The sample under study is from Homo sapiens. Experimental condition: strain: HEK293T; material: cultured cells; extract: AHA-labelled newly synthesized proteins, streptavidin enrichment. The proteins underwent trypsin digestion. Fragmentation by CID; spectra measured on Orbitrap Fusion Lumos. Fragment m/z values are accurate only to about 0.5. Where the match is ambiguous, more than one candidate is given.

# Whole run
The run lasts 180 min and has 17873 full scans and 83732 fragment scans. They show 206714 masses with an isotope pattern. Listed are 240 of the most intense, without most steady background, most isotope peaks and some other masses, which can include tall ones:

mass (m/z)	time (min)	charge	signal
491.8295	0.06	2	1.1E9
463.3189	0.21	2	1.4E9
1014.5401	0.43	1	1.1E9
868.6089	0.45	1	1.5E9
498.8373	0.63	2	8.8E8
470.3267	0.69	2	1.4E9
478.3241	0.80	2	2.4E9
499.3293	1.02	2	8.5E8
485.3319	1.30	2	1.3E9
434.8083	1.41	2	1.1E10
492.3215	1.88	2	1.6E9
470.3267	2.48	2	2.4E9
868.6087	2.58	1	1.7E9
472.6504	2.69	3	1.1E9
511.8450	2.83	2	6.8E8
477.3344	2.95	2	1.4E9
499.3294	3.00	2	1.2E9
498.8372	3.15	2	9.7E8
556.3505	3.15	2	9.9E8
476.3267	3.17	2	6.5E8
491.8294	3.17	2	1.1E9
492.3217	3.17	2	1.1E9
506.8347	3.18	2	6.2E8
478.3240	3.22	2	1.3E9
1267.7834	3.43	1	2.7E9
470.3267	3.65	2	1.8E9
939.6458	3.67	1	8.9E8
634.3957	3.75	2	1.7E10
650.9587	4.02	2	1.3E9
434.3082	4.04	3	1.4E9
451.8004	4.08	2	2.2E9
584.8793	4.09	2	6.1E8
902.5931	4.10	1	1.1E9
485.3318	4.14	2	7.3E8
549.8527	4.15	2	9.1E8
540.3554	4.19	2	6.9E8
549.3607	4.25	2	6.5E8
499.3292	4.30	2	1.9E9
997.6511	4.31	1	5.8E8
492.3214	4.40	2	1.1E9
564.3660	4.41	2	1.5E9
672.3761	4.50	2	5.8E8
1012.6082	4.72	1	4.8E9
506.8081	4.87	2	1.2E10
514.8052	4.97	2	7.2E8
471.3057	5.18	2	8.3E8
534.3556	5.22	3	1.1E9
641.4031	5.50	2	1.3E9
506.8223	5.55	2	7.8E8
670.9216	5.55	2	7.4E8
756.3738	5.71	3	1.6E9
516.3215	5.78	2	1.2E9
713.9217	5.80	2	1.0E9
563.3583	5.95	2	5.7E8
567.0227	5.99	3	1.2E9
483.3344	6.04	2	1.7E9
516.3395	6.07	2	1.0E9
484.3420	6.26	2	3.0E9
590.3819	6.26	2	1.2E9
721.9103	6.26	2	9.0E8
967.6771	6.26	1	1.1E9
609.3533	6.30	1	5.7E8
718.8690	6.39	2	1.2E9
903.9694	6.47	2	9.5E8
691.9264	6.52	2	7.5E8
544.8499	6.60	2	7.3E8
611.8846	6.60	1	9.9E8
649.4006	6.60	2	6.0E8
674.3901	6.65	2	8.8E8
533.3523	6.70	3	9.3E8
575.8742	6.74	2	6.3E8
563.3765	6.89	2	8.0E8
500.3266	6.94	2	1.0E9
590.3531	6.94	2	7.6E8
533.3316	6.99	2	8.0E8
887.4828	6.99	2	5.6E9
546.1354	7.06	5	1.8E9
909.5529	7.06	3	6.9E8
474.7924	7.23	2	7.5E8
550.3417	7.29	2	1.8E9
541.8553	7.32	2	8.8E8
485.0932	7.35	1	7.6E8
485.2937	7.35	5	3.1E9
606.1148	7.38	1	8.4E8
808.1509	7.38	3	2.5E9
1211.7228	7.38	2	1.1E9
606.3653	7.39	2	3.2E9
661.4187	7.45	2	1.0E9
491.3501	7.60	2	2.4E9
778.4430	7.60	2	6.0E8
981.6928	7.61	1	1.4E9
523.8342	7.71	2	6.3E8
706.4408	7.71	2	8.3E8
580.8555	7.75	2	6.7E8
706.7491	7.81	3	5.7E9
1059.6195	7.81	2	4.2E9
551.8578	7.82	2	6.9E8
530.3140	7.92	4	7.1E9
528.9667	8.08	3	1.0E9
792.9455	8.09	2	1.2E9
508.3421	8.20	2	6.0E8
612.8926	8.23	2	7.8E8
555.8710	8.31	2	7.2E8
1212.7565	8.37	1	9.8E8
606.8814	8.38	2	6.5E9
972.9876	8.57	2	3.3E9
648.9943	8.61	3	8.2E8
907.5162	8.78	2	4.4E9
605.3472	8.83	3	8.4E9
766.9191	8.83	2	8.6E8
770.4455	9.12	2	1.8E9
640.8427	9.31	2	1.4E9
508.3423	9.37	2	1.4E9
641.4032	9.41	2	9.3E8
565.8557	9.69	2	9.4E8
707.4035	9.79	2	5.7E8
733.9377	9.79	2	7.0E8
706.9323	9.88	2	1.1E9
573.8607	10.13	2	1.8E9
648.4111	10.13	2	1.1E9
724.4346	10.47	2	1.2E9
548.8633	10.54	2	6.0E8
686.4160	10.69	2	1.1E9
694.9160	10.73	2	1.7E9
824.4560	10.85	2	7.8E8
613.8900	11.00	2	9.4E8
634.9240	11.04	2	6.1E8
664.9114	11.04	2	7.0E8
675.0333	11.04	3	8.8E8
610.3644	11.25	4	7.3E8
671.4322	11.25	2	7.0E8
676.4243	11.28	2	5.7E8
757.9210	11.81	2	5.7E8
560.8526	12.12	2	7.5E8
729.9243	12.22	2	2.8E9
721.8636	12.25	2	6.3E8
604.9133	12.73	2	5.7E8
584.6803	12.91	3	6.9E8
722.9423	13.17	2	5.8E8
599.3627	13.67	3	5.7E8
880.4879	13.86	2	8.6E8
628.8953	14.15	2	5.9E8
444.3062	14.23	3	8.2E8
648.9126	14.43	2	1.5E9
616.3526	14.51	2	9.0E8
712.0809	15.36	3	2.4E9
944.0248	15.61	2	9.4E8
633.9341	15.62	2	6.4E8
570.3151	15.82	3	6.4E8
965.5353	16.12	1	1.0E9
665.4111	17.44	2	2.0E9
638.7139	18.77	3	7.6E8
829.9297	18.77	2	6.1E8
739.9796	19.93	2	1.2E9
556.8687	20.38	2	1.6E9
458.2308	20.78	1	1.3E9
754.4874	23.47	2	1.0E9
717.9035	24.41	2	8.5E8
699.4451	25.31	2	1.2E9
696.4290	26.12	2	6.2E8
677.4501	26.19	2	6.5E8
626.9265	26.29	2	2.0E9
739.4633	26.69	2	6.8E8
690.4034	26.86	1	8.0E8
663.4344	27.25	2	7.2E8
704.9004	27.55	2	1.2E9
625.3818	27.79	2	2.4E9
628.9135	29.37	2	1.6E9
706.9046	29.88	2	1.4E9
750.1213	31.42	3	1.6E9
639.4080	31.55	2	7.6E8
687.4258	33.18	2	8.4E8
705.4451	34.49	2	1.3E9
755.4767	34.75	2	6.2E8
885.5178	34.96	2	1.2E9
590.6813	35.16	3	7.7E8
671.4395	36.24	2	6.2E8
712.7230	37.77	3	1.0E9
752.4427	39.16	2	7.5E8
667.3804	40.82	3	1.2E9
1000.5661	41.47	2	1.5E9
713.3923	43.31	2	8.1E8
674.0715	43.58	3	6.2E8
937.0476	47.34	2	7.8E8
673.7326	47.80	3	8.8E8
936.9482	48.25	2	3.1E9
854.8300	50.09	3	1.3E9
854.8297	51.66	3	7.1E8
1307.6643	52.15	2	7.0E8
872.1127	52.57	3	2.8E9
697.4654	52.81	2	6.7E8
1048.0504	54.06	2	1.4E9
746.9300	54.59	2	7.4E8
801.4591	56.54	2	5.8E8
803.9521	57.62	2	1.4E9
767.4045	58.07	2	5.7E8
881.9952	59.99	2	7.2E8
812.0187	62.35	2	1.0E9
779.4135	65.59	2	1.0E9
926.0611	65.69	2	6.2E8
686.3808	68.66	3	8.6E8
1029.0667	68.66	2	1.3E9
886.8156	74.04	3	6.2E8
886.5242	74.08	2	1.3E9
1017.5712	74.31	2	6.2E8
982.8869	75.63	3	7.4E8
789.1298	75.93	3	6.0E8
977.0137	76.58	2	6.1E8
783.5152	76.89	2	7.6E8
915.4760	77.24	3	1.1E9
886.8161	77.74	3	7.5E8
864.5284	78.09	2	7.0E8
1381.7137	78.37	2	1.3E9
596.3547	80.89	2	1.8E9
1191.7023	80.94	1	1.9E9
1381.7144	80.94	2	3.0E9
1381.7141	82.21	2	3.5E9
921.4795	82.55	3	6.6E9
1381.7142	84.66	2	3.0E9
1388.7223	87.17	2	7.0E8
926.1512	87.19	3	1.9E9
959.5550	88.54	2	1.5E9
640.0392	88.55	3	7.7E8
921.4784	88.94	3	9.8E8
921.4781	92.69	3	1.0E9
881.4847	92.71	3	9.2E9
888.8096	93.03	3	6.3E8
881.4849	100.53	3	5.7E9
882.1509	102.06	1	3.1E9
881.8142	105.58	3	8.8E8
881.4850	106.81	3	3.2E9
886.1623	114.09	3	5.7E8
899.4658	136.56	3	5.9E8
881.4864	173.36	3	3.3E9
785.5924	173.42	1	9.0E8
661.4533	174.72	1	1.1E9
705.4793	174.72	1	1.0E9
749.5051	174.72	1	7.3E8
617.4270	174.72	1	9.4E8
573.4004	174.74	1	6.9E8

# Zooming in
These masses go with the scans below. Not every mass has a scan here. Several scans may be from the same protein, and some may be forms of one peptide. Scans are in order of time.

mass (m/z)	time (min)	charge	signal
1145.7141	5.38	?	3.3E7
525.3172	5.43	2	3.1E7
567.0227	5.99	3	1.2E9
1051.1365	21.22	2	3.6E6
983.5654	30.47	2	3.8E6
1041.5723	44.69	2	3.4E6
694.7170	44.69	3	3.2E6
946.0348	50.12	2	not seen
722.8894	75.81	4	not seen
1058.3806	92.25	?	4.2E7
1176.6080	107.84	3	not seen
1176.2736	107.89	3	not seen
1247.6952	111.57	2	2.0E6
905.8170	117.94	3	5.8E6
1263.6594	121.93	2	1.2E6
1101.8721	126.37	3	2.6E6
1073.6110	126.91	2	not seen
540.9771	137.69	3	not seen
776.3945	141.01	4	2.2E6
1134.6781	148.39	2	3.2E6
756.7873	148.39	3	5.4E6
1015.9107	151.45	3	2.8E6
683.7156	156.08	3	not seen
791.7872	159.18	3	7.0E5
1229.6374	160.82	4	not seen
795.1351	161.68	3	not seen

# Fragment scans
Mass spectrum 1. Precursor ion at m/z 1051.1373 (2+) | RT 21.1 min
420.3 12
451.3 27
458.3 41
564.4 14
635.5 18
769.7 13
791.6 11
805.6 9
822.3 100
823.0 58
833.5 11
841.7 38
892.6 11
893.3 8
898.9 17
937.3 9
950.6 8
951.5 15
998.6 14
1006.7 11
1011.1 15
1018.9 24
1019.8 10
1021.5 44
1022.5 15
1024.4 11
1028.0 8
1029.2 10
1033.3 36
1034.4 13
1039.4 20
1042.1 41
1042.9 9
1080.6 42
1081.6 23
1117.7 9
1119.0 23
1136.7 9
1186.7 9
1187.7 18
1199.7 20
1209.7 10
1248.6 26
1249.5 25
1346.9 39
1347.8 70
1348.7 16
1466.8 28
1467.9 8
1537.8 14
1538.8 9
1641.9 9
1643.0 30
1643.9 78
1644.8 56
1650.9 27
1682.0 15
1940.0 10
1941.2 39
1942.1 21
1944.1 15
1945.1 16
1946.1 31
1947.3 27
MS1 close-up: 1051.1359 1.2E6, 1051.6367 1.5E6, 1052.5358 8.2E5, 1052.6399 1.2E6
Matched peaks: 1021.5 y7 | 1080.6 b4 | 1042.1 prec-H2O 2+ | 841.7 y10 2+ | 1466.8 b8 | 451.3 y1 | 1650.9 b10 | 1081.6 b4 13C | 635.5 y3 | 1682.0 y10 | 1022.5 y7 13C | 564.4 y2 | 1537.8 b9 | 420.3 b1 | 892.6 y6 | 791.6 y5 | 1209.7 b5 | 1538.8 b9 13C | 1136.7 y8 | 1467.9 b8 13C
Suggested sequence: [TMTpro]-DK[TMTpro]LDETGVALK[TMTpro]
Probability: 0.99
Other candidates: none

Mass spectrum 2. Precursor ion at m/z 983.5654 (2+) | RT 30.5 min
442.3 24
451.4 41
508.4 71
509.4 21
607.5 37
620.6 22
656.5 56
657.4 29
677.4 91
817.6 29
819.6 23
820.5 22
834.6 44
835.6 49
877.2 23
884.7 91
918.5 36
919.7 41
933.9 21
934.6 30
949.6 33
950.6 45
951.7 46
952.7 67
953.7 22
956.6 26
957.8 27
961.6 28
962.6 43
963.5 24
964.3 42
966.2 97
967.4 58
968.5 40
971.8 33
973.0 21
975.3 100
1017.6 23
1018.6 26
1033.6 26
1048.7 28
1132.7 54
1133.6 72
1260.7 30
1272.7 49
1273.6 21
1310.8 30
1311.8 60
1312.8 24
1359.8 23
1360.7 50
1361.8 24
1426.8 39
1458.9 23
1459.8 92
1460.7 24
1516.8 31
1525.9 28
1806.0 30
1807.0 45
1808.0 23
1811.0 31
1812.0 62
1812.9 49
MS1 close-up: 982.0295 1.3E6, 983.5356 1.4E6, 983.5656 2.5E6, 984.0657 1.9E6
Matched peaks: 508.4 y2 | 656.5 b3 | 1132.7 b7 | 834.6 y5 | 451.4 y1 | 607.5 y3 | 918.5 b5 | 949.6 y6 | 1260.7 b8 | 1310.8 y9 | 657.4 b3 13C | 817.6 y5-NH3 | 1048.7 y7 | 442.3 b1 | 1359.8 b9 | 819.6 b4 | 1017.6 b6 | 1458.9 b10 | 509.4 y2 13C
Suggested sequence: [TMTpro]-HVDYVVDQVVGK[TMTpro]
Probability: 0.99
Other candidates: none

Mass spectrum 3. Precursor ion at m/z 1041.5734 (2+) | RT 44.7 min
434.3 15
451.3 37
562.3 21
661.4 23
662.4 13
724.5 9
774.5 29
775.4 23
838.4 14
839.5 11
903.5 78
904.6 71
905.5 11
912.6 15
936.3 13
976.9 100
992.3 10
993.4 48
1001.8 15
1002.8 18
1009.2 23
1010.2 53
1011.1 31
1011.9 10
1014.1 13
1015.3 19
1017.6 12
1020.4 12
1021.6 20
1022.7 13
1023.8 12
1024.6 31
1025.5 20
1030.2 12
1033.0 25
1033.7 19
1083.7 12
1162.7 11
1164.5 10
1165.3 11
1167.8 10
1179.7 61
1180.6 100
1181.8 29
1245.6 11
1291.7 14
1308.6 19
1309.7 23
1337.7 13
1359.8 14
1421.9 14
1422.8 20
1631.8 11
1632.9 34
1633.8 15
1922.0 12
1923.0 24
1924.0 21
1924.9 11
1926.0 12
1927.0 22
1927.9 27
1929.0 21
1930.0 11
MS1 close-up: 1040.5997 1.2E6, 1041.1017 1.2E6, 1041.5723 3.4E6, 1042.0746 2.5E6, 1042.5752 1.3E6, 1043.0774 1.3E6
Matched peaks: 903.5 b5 | 1179.7 y8 | 451.3 y1 | 774.5 b4 | 661.4 b3 | 562.3 b2 | 1308.6 y9 | 434.3 b1 | 838.4 y5 | 1421.9 y10 | 1291.7 y9-NH3 | 1631.8 b12 | 1162.7 y8-NH3 | 724.5 y4
Suggested sequence: [TMTpro]-EQVLEPMLNGTDK[TMTpro]
Probability: 0.99
Other candidates: none

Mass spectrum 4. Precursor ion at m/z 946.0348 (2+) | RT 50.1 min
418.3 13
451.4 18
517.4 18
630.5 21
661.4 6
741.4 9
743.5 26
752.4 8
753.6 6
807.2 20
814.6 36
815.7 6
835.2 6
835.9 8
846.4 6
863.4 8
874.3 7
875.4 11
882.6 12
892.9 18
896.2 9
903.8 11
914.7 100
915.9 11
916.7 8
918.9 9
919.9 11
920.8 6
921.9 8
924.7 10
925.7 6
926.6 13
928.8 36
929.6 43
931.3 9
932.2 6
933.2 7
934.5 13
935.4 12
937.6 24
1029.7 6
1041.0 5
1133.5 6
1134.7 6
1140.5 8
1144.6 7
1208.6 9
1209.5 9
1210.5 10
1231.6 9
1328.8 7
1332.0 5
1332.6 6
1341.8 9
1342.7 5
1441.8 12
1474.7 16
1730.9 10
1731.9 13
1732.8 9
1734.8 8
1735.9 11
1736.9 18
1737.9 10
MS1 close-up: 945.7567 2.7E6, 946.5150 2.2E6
Matched peaks: 451.4 y1 | 1209.5 b8-NH3 | 1208.6 b8-H2O | 863.4 b5 | 752.4 y4 | 846.4 b5-NH3
Suggested sequence: [TMTpro]-SQIDDLYSTIK[TMTpro]
Probability: 0.90
Other candidates: none

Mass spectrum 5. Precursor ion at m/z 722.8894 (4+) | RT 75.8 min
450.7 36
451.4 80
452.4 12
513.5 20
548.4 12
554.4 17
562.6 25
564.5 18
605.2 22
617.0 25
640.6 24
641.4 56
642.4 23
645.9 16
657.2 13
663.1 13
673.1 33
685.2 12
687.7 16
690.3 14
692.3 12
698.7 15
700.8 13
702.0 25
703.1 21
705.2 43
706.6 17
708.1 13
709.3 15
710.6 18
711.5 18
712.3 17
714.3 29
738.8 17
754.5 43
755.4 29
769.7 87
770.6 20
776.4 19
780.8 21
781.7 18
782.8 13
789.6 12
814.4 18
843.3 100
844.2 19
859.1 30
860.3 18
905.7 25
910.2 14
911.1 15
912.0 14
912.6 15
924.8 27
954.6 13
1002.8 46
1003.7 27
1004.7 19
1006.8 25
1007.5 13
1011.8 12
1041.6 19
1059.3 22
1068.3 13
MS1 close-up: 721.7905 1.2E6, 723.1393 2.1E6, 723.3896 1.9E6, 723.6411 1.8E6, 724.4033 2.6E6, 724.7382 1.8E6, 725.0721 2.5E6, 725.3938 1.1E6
Matched peaks: 843.3 b9 2+ | 769.7 b8 2+ | 641.4 y5 | 754.5 y6 | 705.2 b7 2+ | 450.7 b2 2+ | 924.8 b10 2+ | 640.6 b6 2+ | 642.4 y5 13C | 1041.6 y9 | 554.4 y4 | 1068.3 b13 2+ | 954.6 y8 | 1011.8 b12 2+
Suggested sequence: [TMTpro]-YK[TMTpro]PPNAEEFYSSLISEIHR
Probability: 0.99
Other candidates: none

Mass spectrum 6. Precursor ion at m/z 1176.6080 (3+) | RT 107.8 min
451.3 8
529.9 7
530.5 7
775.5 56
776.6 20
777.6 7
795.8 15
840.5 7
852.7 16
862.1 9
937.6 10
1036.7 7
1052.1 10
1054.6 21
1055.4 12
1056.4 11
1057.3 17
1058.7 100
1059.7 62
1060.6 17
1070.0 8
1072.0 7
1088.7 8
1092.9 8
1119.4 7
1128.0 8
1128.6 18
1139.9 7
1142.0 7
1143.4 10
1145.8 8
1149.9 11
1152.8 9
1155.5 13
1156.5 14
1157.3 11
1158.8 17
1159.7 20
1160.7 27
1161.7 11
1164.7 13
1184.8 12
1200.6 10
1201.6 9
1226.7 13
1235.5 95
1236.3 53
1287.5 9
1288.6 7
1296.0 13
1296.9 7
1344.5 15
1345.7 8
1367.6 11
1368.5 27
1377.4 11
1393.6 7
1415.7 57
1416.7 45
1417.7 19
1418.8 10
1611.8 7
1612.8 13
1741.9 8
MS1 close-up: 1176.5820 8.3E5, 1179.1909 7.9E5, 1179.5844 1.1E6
Matched peaks: no assignments
Suggested sequence: no reliable match

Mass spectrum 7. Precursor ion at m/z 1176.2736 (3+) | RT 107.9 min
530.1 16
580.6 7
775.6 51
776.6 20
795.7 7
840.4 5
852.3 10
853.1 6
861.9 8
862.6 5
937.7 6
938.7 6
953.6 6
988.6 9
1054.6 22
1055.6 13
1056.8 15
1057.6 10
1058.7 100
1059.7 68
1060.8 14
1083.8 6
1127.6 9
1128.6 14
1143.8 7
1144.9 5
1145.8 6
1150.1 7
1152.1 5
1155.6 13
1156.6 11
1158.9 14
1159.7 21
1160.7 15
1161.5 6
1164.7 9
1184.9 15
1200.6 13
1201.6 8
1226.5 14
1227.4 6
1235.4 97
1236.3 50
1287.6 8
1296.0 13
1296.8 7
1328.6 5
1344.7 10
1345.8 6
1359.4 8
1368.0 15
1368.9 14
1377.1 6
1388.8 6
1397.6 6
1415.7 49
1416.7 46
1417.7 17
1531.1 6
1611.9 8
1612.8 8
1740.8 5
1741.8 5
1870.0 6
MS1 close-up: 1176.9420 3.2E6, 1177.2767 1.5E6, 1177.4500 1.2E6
Matched peaks: 1058.7 y7 | 1235.4 b21 2+ | 1059.7 y7 13C | 775.6 y4 | 1415.7 b10 | 1416.7 b10 13C | 1159.7 y8 | 776.6 y4 13C | 530.1 y7 2+ | 1160.7 y8 13C | 1184.9 b20 2+ | 1056.8 y18 2+ | 1155.6 y21-NH3 2+ or y21-H2O 2+ | 1200.6 b7 | 1344.7 b9 | 1612.8 b12 13C | 1611.9 b12 | 1201.6 b7 13C | 1287.6 b8 | 580.6 y8 2+ | 1345.8 b9 13C | 1740.8 b13 | 1741.8 b13 13C
Suggested sequence: [TMTpro]-VEFDEEFSGAPVEGAGEEALTPSVPINK[TMTpro]
Probability: 0.90
Other candidates: none

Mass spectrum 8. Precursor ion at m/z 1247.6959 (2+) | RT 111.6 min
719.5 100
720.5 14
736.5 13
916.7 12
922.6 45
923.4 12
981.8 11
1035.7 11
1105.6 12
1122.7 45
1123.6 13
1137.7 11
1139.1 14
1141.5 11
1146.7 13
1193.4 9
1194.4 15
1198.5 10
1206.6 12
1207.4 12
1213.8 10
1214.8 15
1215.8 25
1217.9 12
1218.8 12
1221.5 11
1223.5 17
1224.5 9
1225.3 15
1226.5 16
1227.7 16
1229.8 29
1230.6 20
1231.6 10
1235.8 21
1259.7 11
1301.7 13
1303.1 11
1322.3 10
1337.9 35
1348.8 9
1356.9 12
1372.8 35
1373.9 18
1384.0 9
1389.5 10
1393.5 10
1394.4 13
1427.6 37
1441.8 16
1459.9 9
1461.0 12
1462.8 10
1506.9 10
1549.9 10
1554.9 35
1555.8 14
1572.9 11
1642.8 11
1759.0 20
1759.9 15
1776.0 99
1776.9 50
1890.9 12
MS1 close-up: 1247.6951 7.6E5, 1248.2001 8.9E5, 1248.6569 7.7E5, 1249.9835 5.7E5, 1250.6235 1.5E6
Matched peaks: 719.5 b4 | 1776.0 y13 | 1776.9 y13 13C | 1122.7 y7 | 922.6 y5 | 1554.9 b12-H2O | 1372.8 b10 | 1235.8 y8 | 1759.0 b13 | 1373.9 b10 13C | 1441.8 b11-H2O | 1759.9 b13 13C | 1555.8 b12-H2O 13C | 720.5 b4 13C | 736.5 y4 | 1146.7 b8 | 1123.6 y7 13C | 923.4 y5 13C | 1105.6 y7-NH3 | 1890.9 y14 | 1259.7 b9 | 1035.7 y6 | 1572.9 b12 | 1549.9 y11 | 1462.8 y10 | 1459.9 b11 | 1348.8 y9
Suggested sequence: [TMTpro]-VSIDPESNIISIWNNGK[TMTpro]
Probability: 0.99
Other candidates: none

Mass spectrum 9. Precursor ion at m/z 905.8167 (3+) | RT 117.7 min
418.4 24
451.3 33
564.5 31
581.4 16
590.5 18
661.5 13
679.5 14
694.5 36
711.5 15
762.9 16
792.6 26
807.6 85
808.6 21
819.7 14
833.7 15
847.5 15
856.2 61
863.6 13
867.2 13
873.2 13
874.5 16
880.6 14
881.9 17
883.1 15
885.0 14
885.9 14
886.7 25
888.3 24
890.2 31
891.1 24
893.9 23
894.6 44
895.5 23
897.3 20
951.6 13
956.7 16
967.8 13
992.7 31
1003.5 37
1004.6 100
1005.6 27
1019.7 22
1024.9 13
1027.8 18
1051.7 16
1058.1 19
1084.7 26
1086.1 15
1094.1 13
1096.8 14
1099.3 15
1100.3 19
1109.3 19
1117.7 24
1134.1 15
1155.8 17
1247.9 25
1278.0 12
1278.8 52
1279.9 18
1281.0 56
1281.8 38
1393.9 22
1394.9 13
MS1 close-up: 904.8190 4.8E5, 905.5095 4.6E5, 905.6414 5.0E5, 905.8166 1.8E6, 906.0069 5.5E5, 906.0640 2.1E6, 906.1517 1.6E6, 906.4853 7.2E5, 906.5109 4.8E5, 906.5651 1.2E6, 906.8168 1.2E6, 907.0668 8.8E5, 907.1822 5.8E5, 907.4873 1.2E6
Matched peaks: 590.5 y7 2+ or b8 2+ | 1027.8 y15 2+ | 956.7 y13 2+ | 711.5 b10 2+ | 1099.3 b14 2+ | 833.7 y11 2+ | 951.6 b6
Suggested sequence: [TMTpro]-EDLAAFVEELDK[TMTpro]VESQER
Probability: 0.90
Other candidates: none

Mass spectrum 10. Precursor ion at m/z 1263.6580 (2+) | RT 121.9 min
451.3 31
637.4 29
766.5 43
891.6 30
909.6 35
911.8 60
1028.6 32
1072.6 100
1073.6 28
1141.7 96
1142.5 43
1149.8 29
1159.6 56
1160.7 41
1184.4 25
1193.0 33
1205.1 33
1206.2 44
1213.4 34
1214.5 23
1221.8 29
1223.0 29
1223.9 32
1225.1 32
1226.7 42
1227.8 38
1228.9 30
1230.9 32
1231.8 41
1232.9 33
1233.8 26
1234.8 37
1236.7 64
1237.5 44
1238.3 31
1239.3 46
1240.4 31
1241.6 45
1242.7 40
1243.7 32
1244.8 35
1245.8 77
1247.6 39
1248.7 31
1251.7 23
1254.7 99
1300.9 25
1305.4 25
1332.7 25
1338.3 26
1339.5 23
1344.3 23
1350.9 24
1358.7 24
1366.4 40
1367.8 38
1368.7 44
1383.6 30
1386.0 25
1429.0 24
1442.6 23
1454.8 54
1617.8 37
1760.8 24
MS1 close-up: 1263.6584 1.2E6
Matched peaks: 1072.6 b6 | 1141.7 b7-H2O | 1159.6 b7 | 1454.8 y9 | 1142.5 b7-H2O 13C | 766.5 y3 | 1160.7 b7 13C | 1367.8 y8 | 1617.8 y10 | 909.6 b5 | 1028.6 y5 | 451.3 y1 | 891.6 b5-H2O | 637.4 y2 | 1073.6 b6 13C | 1760.8 b12
Suggested sequence: [TMTpro]-QELSFYSIPEFDEWK[TMTpro]
Probability: 0.99
Other candidates: none

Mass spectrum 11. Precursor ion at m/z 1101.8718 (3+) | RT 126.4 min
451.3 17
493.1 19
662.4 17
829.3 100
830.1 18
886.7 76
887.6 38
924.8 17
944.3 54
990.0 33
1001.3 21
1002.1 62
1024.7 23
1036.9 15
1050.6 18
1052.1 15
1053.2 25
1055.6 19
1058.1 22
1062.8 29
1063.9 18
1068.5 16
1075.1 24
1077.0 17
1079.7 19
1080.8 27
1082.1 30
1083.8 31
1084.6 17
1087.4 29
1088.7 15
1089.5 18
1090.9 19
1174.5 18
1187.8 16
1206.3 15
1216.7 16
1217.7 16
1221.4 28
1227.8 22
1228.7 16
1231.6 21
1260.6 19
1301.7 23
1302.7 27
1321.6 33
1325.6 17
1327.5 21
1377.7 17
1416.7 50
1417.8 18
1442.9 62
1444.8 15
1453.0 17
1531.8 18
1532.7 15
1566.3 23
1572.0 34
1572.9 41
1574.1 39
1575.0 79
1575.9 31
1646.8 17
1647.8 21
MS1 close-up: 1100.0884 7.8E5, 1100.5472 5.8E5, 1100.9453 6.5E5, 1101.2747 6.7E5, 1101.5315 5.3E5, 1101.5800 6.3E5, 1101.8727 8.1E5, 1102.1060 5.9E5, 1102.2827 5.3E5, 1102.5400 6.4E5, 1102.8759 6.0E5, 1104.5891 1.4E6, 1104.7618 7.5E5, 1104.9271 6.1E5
Matched peaks: no assignments
Suggested sequence: no peptide assigned

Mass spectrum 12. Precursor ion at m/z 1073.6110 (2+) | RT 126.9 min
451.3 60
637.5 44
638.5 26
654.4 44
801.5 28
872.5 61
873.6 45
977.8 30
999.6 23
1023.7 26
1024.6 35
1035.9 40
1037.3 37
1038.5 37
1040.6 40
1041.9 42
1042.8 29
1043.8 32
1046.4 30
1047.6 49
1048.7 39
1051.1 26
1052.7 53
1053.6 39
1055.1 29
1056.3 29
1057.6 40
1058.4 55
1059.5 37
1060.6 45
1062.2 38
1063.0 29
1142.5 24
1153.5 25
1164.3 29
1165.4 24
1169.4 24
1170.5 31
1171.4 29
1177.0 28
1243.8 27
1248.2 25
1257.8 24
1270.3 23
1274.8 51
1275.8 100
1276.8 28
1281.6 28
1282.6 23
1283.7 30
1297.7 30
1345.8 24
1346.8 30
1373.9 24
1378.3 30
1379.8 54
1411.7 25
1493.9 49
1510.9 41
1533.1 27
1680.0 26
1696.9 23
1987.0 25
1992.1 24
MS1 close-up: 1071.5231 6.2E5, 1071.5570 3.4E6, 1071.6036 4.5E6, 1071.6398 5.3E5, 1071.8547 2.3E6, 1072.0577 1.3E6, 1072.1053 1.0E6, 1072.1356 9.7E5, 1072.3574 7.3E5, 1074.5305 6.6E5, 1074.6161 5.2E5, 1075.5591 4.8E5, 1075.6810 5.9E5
Matched peaks: 872.5 b5 | 451.3 y1 | 1274.8 y8 | 654.4 b3 | 637.5 y2 | 977.8 y5 | 801.5 b4 | 1257.8 y8-NH3 | 1345.8 y9
Suggested sequence: [TMTpro]-YADFAPSLLQVWK[TMTpro]
Probability: 0.99
Other candidates: none

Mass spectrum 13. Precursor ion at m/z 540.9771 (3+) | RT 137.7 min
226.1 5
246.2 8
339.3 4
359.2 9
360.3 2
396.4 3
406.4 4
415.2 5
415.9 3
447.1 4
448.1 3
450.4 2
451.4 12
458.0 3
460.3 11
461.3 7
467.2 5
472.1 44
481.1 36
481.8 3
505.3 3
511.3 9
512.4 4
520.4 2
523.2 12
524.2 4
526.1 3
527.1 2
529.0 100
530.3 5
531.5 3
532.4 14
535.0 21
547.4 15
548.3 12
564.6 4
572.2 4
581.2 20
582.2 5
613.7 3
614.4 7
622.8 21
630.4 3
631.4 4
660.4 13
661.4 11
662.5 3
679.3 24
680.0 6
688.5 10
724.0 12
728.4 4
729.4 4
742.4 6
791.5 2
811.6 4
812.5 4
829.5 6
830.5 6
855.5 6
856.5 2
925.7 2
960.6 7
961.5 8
Matched peaks: 472.1 b5-H2O 2+ | 481.1 b5 2+ | 622.8 b8-H2O 2+ or b8-NH3 2+ | 535.0 prec-H2O 3+ | 581.2 b7 2+ or b2 | 547.4 y5 | 660.4 y6 | 460.3 y4 | 511.3 y9-H2O 2+ | 359.2 y3 | 246.2 y2 | 960.6 b5 | 829.5 b4 | 728.4 b3 | 631.4 b8 2+ | 396.4 y7 2+ | 520.4 y9 2+ | 791.5 y7 | 360.3 y3 13C
Suggested sequence: [TMTpro]-YIFTMLSTLAR as its M+1 isotope
Probability: 0.99
Other candidates: none

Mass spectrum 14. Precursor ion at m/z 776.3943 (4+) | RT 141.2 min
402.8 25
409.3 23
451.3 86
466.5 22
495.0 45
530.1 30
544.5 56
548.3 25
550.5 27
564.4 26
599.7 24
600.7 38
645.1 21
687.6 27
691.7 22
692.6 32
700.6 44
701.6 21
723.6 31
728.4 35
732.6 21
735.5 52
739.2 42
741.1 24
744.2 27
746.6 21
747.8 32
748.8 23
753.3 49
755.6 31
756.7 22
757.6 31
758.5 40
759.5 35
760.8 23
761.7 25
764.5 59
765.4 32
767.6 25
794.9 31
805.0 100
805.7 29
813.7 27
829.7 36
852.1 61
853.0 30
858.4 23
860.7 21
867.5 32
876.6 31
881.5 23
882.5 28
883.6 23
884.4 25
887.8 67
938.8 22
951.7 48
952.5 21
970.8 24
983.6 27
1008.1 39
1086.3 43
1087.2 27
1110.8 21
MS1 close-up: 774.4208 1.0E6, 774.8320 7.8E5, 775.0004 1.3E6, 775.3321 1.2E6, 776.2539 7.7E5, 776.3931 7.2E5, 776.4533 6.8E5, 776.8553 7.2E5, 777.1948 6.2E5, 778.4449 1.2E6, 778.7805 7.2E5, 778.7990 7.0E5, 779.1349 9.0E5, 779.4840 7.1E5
Matched peaks: 887.8 y17 2+ | 852.1 y16 2+ | 951.7 y18 2+ | 1086.3 y21 2+ | 1008.1 y19 2+ | 983.6 y9 | 858.4 b14 2+
Suggested sequence: [TMTpro]-DPTSLLGVLQAEADSTSEGLEDAVHSR as its M+1 isotope
Probability: 0.55
Other candidates: [TMTpro]-DPTSLLGVLQ[Deamidated]AEADSTSEGLEDAVHSR, probability 0.10; another sequence or form, probability 0.35

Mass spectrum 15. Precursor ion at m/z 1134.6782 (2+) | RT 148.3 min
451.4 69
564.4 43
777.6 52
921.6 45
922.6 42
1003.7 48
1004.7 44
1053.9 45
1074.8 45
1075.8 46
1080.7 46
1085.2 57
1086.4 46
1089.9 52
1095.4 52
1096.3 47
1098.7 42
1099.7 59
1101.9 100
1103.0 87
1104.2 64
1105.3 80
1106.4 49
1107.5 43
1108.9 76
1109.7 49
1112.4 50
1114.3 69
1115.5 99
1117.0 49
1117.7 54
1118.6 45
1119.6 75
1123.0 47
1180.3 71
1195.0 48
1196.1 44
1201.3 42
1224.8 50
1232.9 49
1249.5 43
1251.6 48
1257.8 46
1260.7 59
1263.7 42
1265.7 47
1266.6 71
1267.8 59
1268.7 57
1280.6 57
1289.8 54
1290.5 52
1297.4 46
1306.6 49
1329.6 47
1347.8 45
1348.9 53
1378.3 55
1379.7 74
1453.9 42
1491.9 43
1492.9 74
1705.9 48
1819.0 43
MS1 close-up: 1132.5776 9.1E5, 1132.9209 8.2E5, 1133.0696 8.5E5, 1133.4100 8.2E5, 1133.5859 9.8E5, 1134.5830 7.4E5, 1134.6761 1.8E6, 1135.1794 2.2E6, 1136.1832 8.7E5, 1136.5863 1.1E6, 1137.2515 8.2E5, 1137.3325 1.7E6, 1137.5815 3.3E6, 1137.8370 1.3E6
Matched peaks: 451.4 y1 | 777.6 y4 | 1003.7 y6 | 1265.7 b8 | 921.6 b5 | 1347.8 y9 | 1491.9 b10 | 564.4 y2
Suggested sequence: [TMTpro]-IQLFDTQDLINVLK[TMTpro]
Probability: 0.99
Other candidates: none

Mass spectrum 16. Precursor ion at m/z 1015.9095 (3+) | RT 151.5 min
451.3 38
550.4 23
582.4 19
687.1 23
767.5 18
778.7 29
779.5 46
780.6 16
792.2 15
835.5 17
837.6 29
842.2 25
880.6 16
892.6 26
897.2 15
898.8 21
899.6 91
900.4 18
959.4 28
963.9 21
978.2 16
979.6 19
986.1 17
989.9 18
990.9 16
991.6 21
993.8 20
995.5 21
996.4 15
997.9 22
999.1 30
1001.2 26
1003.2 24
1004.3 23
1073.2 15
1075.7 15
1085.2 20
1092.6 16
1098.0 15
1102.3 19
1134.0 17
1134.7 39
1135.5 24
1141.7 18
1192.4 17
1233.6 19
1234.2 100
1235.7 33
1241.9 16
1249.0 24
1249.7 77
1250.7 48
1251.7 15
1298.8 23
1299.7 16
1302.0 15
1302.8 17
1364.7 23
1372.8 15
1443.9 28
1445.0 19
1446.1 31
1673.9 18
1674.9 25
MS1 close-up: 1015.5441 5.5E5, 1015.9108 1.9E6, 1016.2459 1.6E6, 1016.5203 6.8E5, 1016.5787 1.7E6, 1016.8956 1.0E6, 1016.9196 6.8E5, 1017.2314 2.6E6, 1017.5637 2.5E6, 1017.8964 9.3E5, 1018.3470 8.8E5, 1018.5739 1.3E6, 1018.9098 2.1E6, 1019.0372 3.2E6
Matched peaks: 1249.7 y9 | 1250.7 y9 13C | 779.5 b4 | 451.3 y1 | 1235.7 b8 | 837.6 y13 2+ | 892.6 b5 | 1364.7 y10 | 550.4 y2 | 687.1 b9 2+ | 997.9 b15 2+ | 979.6 y15 2+ | 1673.9 y13 | 780.6 b4 13C | 792.2 b11 2+ | 897.2 y14-H2O 2+ | 1372.8 b9
Suggested sequence: [TMTpro]-LVFDIPVFHPLVDPTSGELDVK[TMTpro]
Probability: 0.99
Other candidates: none

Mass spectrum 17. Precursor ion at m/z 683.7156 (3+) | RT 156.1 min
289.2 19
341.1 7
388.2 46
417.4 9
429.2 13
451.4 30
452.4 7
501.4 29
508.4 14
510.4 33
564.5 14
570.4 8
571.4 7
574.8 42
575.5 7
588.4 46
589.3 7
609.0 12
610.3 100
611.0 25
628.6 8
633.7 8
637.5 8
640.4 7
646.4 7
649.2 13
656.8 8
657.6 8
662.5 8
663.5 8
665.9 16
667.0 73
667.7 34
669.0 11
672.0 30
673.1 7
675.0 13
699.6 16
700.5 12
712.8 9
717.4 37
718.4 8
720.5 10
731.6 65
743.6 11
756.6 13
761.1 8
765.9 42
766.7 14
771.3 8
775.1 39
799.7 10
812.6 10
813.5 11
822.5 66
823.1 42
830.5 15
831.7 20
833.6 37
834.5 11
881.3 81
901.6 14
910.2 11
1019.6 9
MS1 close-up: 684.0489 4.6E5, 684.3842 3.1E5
Matched peaks: 610.3 b8 2+ | 881.3 b13 2+ | 667.0 b9 2+ | 822.5 b12-H2O 2+ | 731.6 b10 2+ | 388.2 y3 | 588.4 y5 | 574.8 b7 2+ | 765.9 b11-H2O 2+ | 775.1 b11 2+ | 717.4 y6 | 833.6 b5 | 451.4 y8 2+ or a2 | 501.4 y4 | 831.7 b12 2+ | 289.2 y2 | 830.5 y7 | 901.6 y8 | 609.0 y10 2+ | 834.5 b5 13C | 813.5 y7-NH3 | 720.5 b4 | 1019.6 b6 | 718.4 y6 13C | 570.4 y5-H2O
Suggested sequence: [TMTpro]-SSQLLWEALESLVNR
Probability: 0.99
Other candidates: none

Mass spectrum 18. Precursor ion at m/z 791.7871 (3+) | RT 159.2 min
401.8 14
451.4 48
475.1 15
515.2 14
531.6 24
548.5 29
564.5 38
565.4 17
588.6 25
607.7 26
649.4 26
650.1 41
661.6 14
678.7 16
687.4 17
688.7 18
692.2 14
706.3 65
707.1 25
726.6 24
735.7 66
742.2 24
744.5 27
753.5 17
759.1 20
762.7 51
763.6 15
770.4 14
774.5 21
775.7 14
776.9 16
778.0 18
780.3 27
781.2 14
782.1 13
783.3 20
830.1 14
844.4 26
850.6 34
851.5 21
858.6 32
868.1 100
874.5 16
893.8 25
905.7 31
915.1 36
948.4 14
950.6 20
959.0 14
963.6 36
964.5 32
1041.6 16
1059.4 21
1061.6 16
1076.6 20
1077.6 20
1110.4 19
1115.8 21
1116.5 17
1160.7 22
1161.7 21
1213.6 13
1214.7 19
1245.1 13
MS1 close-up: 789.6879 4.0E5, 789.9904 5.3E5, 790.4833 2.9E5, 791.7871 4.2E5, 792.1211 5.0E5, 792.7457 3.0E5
Matched peaks: 706.3 b10 2+ | 762.7 b11 2+ | 963.6 y8 | 850.6 y7 | 607.7 y10 2+ | 844.4 b12 2+ | 649.4 b9 2+ | 893.8 b13 2+ | 588.6 y5 | 1160.7 b8 | 851.5 y7 13C | 1076.6 y9 | 687.4 y6 | 1061.6 b7 | 475.1 y4 or b6 2+ | 948.4 b6 | 1213.6 y10
Suggested sequence: [TMTpro]-DLSLSQLVHLIYVIGENR
Probability: 0.99
Other candidates: none

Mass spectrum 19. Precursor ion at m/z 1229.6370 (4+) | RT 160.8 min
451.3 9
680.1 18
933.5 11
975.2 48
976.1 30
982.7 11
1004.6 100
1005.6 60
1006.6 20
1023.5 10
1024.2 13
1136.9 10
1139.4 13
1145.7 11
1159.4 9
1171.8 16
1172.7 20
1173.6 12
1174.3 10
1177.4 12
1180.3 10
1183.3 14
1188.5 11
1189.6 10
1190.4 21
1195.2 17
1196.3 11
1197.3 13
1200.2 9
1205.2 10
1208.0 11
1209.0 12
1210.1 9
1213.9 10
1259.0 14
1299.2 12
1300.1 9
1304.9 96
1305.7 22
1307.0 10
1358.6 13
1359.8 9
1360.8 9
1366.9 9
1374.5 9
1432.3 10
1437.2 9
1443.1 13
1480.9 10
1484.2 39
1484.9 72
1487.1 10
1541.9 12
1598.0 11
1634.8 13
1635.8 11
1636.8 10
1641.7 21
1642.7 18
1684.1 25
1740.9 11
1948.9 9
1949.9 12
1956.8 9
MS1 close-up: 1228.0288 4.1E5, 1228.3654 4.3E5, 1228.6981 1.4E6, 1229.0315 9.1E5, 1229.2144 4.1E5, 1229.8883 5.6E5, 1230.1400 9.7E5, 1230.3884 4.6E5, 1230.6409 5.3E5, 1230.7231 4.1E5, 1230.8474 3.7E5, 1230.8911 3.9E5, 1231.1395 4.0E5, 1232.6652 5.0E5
Matched peaks: 1004.6 y9 | 1005.6 y9 13C | 975.2 b14 2+ | 1484.2 y23 2+ | 1358.6 b9 | 1634.8 b11 | 1949.9 b14 13C | 1635.8 b11 13C | 933.5 b5 | 1180.3 b18-H2O 2+ or y28-H2O 3+ | 1359.8 b9 13C | 1948.9 b14
Suggested sequence: [TMTpro]-QQEQDPTNLYISNLPLSMDEQELENMLK[TMTpro]PFGQVISTR as its M+1 isotope
Probability: 0.40
Other candidates: [TMTpro]-QQEQDPTNLYISN[Deamidated]LPLSMDEQELENMLK[TMTpro]PFGQVISTR, probability 0.05; another sequence or form, probability 0.55

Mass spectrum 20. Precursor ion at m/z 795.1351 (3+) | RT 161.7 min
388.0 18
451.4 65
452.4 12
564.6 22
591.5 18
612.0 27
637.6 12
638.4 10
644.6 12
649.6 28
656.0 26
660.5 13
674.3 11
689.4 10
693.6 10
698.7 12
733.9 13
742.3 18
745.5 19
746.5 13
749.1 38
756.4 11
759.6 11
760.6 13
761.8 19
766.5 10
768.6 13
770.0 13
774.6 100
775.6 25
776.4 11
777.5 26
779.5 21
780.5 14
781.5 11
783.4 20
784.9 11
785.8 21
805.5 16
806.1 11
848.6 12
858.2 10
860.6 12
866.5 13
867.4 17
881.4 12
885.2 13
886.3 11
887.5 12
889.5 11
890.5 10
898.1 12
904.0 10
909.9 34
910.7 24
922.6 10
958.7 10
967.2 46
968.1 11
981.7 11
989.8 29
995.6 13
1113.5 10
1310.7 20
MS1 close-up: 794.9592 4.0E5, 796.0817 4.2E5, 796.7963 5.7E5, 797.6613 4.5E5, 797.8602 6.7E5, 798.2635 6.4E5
Matched peaks: 774.6 y4 | 451.4 y1 | 967.2 b13 2+ | 749.1 b9 2+ | 656.0 b8 2+ | 775.6 y4 13C | 564.6 y2 | 1310.7 b8 | 745.5 b4 | 591.5 b7 2+ | 388.0 y4 2+ | 805.5 b10 2+ | 995.6 b6 | 660.5 y3-NH3 | 452.4 y1 13C
Suggested sequence: [TMTpro]-VVELSYWEWLPLLK[TMTpro]
Probability: 0.99
Other candidates: none

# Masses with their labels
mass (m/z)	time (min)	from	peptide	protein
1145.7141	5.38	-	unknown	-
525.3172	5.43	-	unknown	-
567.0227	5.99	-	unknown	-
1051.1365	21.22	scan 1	[TMTpro]-DK[TMTpro]LDETGVALK[TMTpro]	TOP2B
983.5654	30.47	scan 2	[TMTpro]-HVDYVVDQVVGK[TMTpro]	TOP2B
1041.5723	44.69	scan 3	[TMTpro]-EQVLEPMLNGTDK[TMTpro]	TOP2B
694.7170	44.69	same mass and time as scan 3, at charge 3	[TMTpro]-EQVLEPMLNGTDK[TMTpro]	TOP2B
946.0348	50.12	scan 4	[TMTpro]-SQIDDLYSTIK[TMTpro]	ACSL1
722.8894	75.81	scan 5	[TMTpro]-YK[TMTpro]PPNAEEFYSSLISEIHR	FASTKD5
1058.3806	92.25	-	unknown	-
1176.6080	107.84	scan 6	unknown	-
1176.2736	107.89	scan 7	[TMTpro]-VEFDEEFSGAPVEGAGEEALTPSVPINK[TMTpro]	TOP2B
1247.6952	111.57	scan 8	[TMTpro]-VSIDPESNIISIWNNGK[TMTpro]	TOP2B
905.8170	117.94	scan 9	[TMTpro]-EDLAAFVEELDK[TMTpro]VESQER	TOP2B
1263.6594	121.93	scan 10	[TMTpro]-QELSFYSIPEFDEWK[TMTpro]	TOP2B
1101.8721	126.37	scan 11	unknown	-
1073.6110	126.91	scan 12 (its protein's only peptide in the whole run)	[TMTpro]-YADFAPSLLQVWK[TMTpro]	UPF2 (rests on one peptide)
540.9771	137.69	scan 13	[TMTpro]-YIFTMLSTLAR as its M+1 isotope	TOP2B
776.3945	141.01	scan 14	[TMTpro]-DPTSLLGVLQAEADSTSEGLEDAVHSR as its M+1 isotope (uncertain)	INF2, if the peptide is right
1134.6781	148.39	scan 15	[TMTpro]-IQLFDTQDLINVLK[TMTpro]	FASTKD5
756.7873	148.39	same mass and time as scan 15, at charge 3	[TMTpro]-IQLFDTQDLINVLK[TMTpro]	FASTKD5
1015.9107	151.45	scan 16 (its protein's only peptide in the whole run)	[TMTpro]-LVFDIPVFHPLVDPTSGELDVK[TMTpro]	AKTIP (rests on one peptide)
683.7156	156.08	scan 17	[TMTpro]-SSQLLWEALESLVNR	INF2
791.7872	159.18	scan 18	[TMTpro]-DLSLSQLVHLIYVIGENR	FASTKD5
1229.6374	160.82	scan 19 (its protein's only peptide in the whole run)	[TMTpro]-QQEQDPTNLYISNLPLSMDEQELENMLK[TMTpro]PFGQVISTR as its M+1 isotope (only a guess)	RBMS1, if the peptide is right (rests on one peptide)
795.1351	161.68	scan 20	[TMTpro]-VVELSYWEWLPLLK[TMTpro]	FASTKD5

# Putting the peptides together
- Scans 1, 2, 3, 7, 8, 9, 10 and 13: 8 peptides of DNA topoisomerase 2-beta (TOP2B, Q02880). These scans cover residues 128-144, 298-308, 346-357, 606-620, 826-836, 958-970, 1187-1204 and 1272-1299 of its 1626 residues.
- Scans 5, 15, 18 and 20: 4 peptides of FAST kinase domain-containing protein 5, mitochondrial (FASTKD5, Q7L8L6). These scans cover residues 198-211, 275-292, 442-460 and 732-745 of its 764 residues.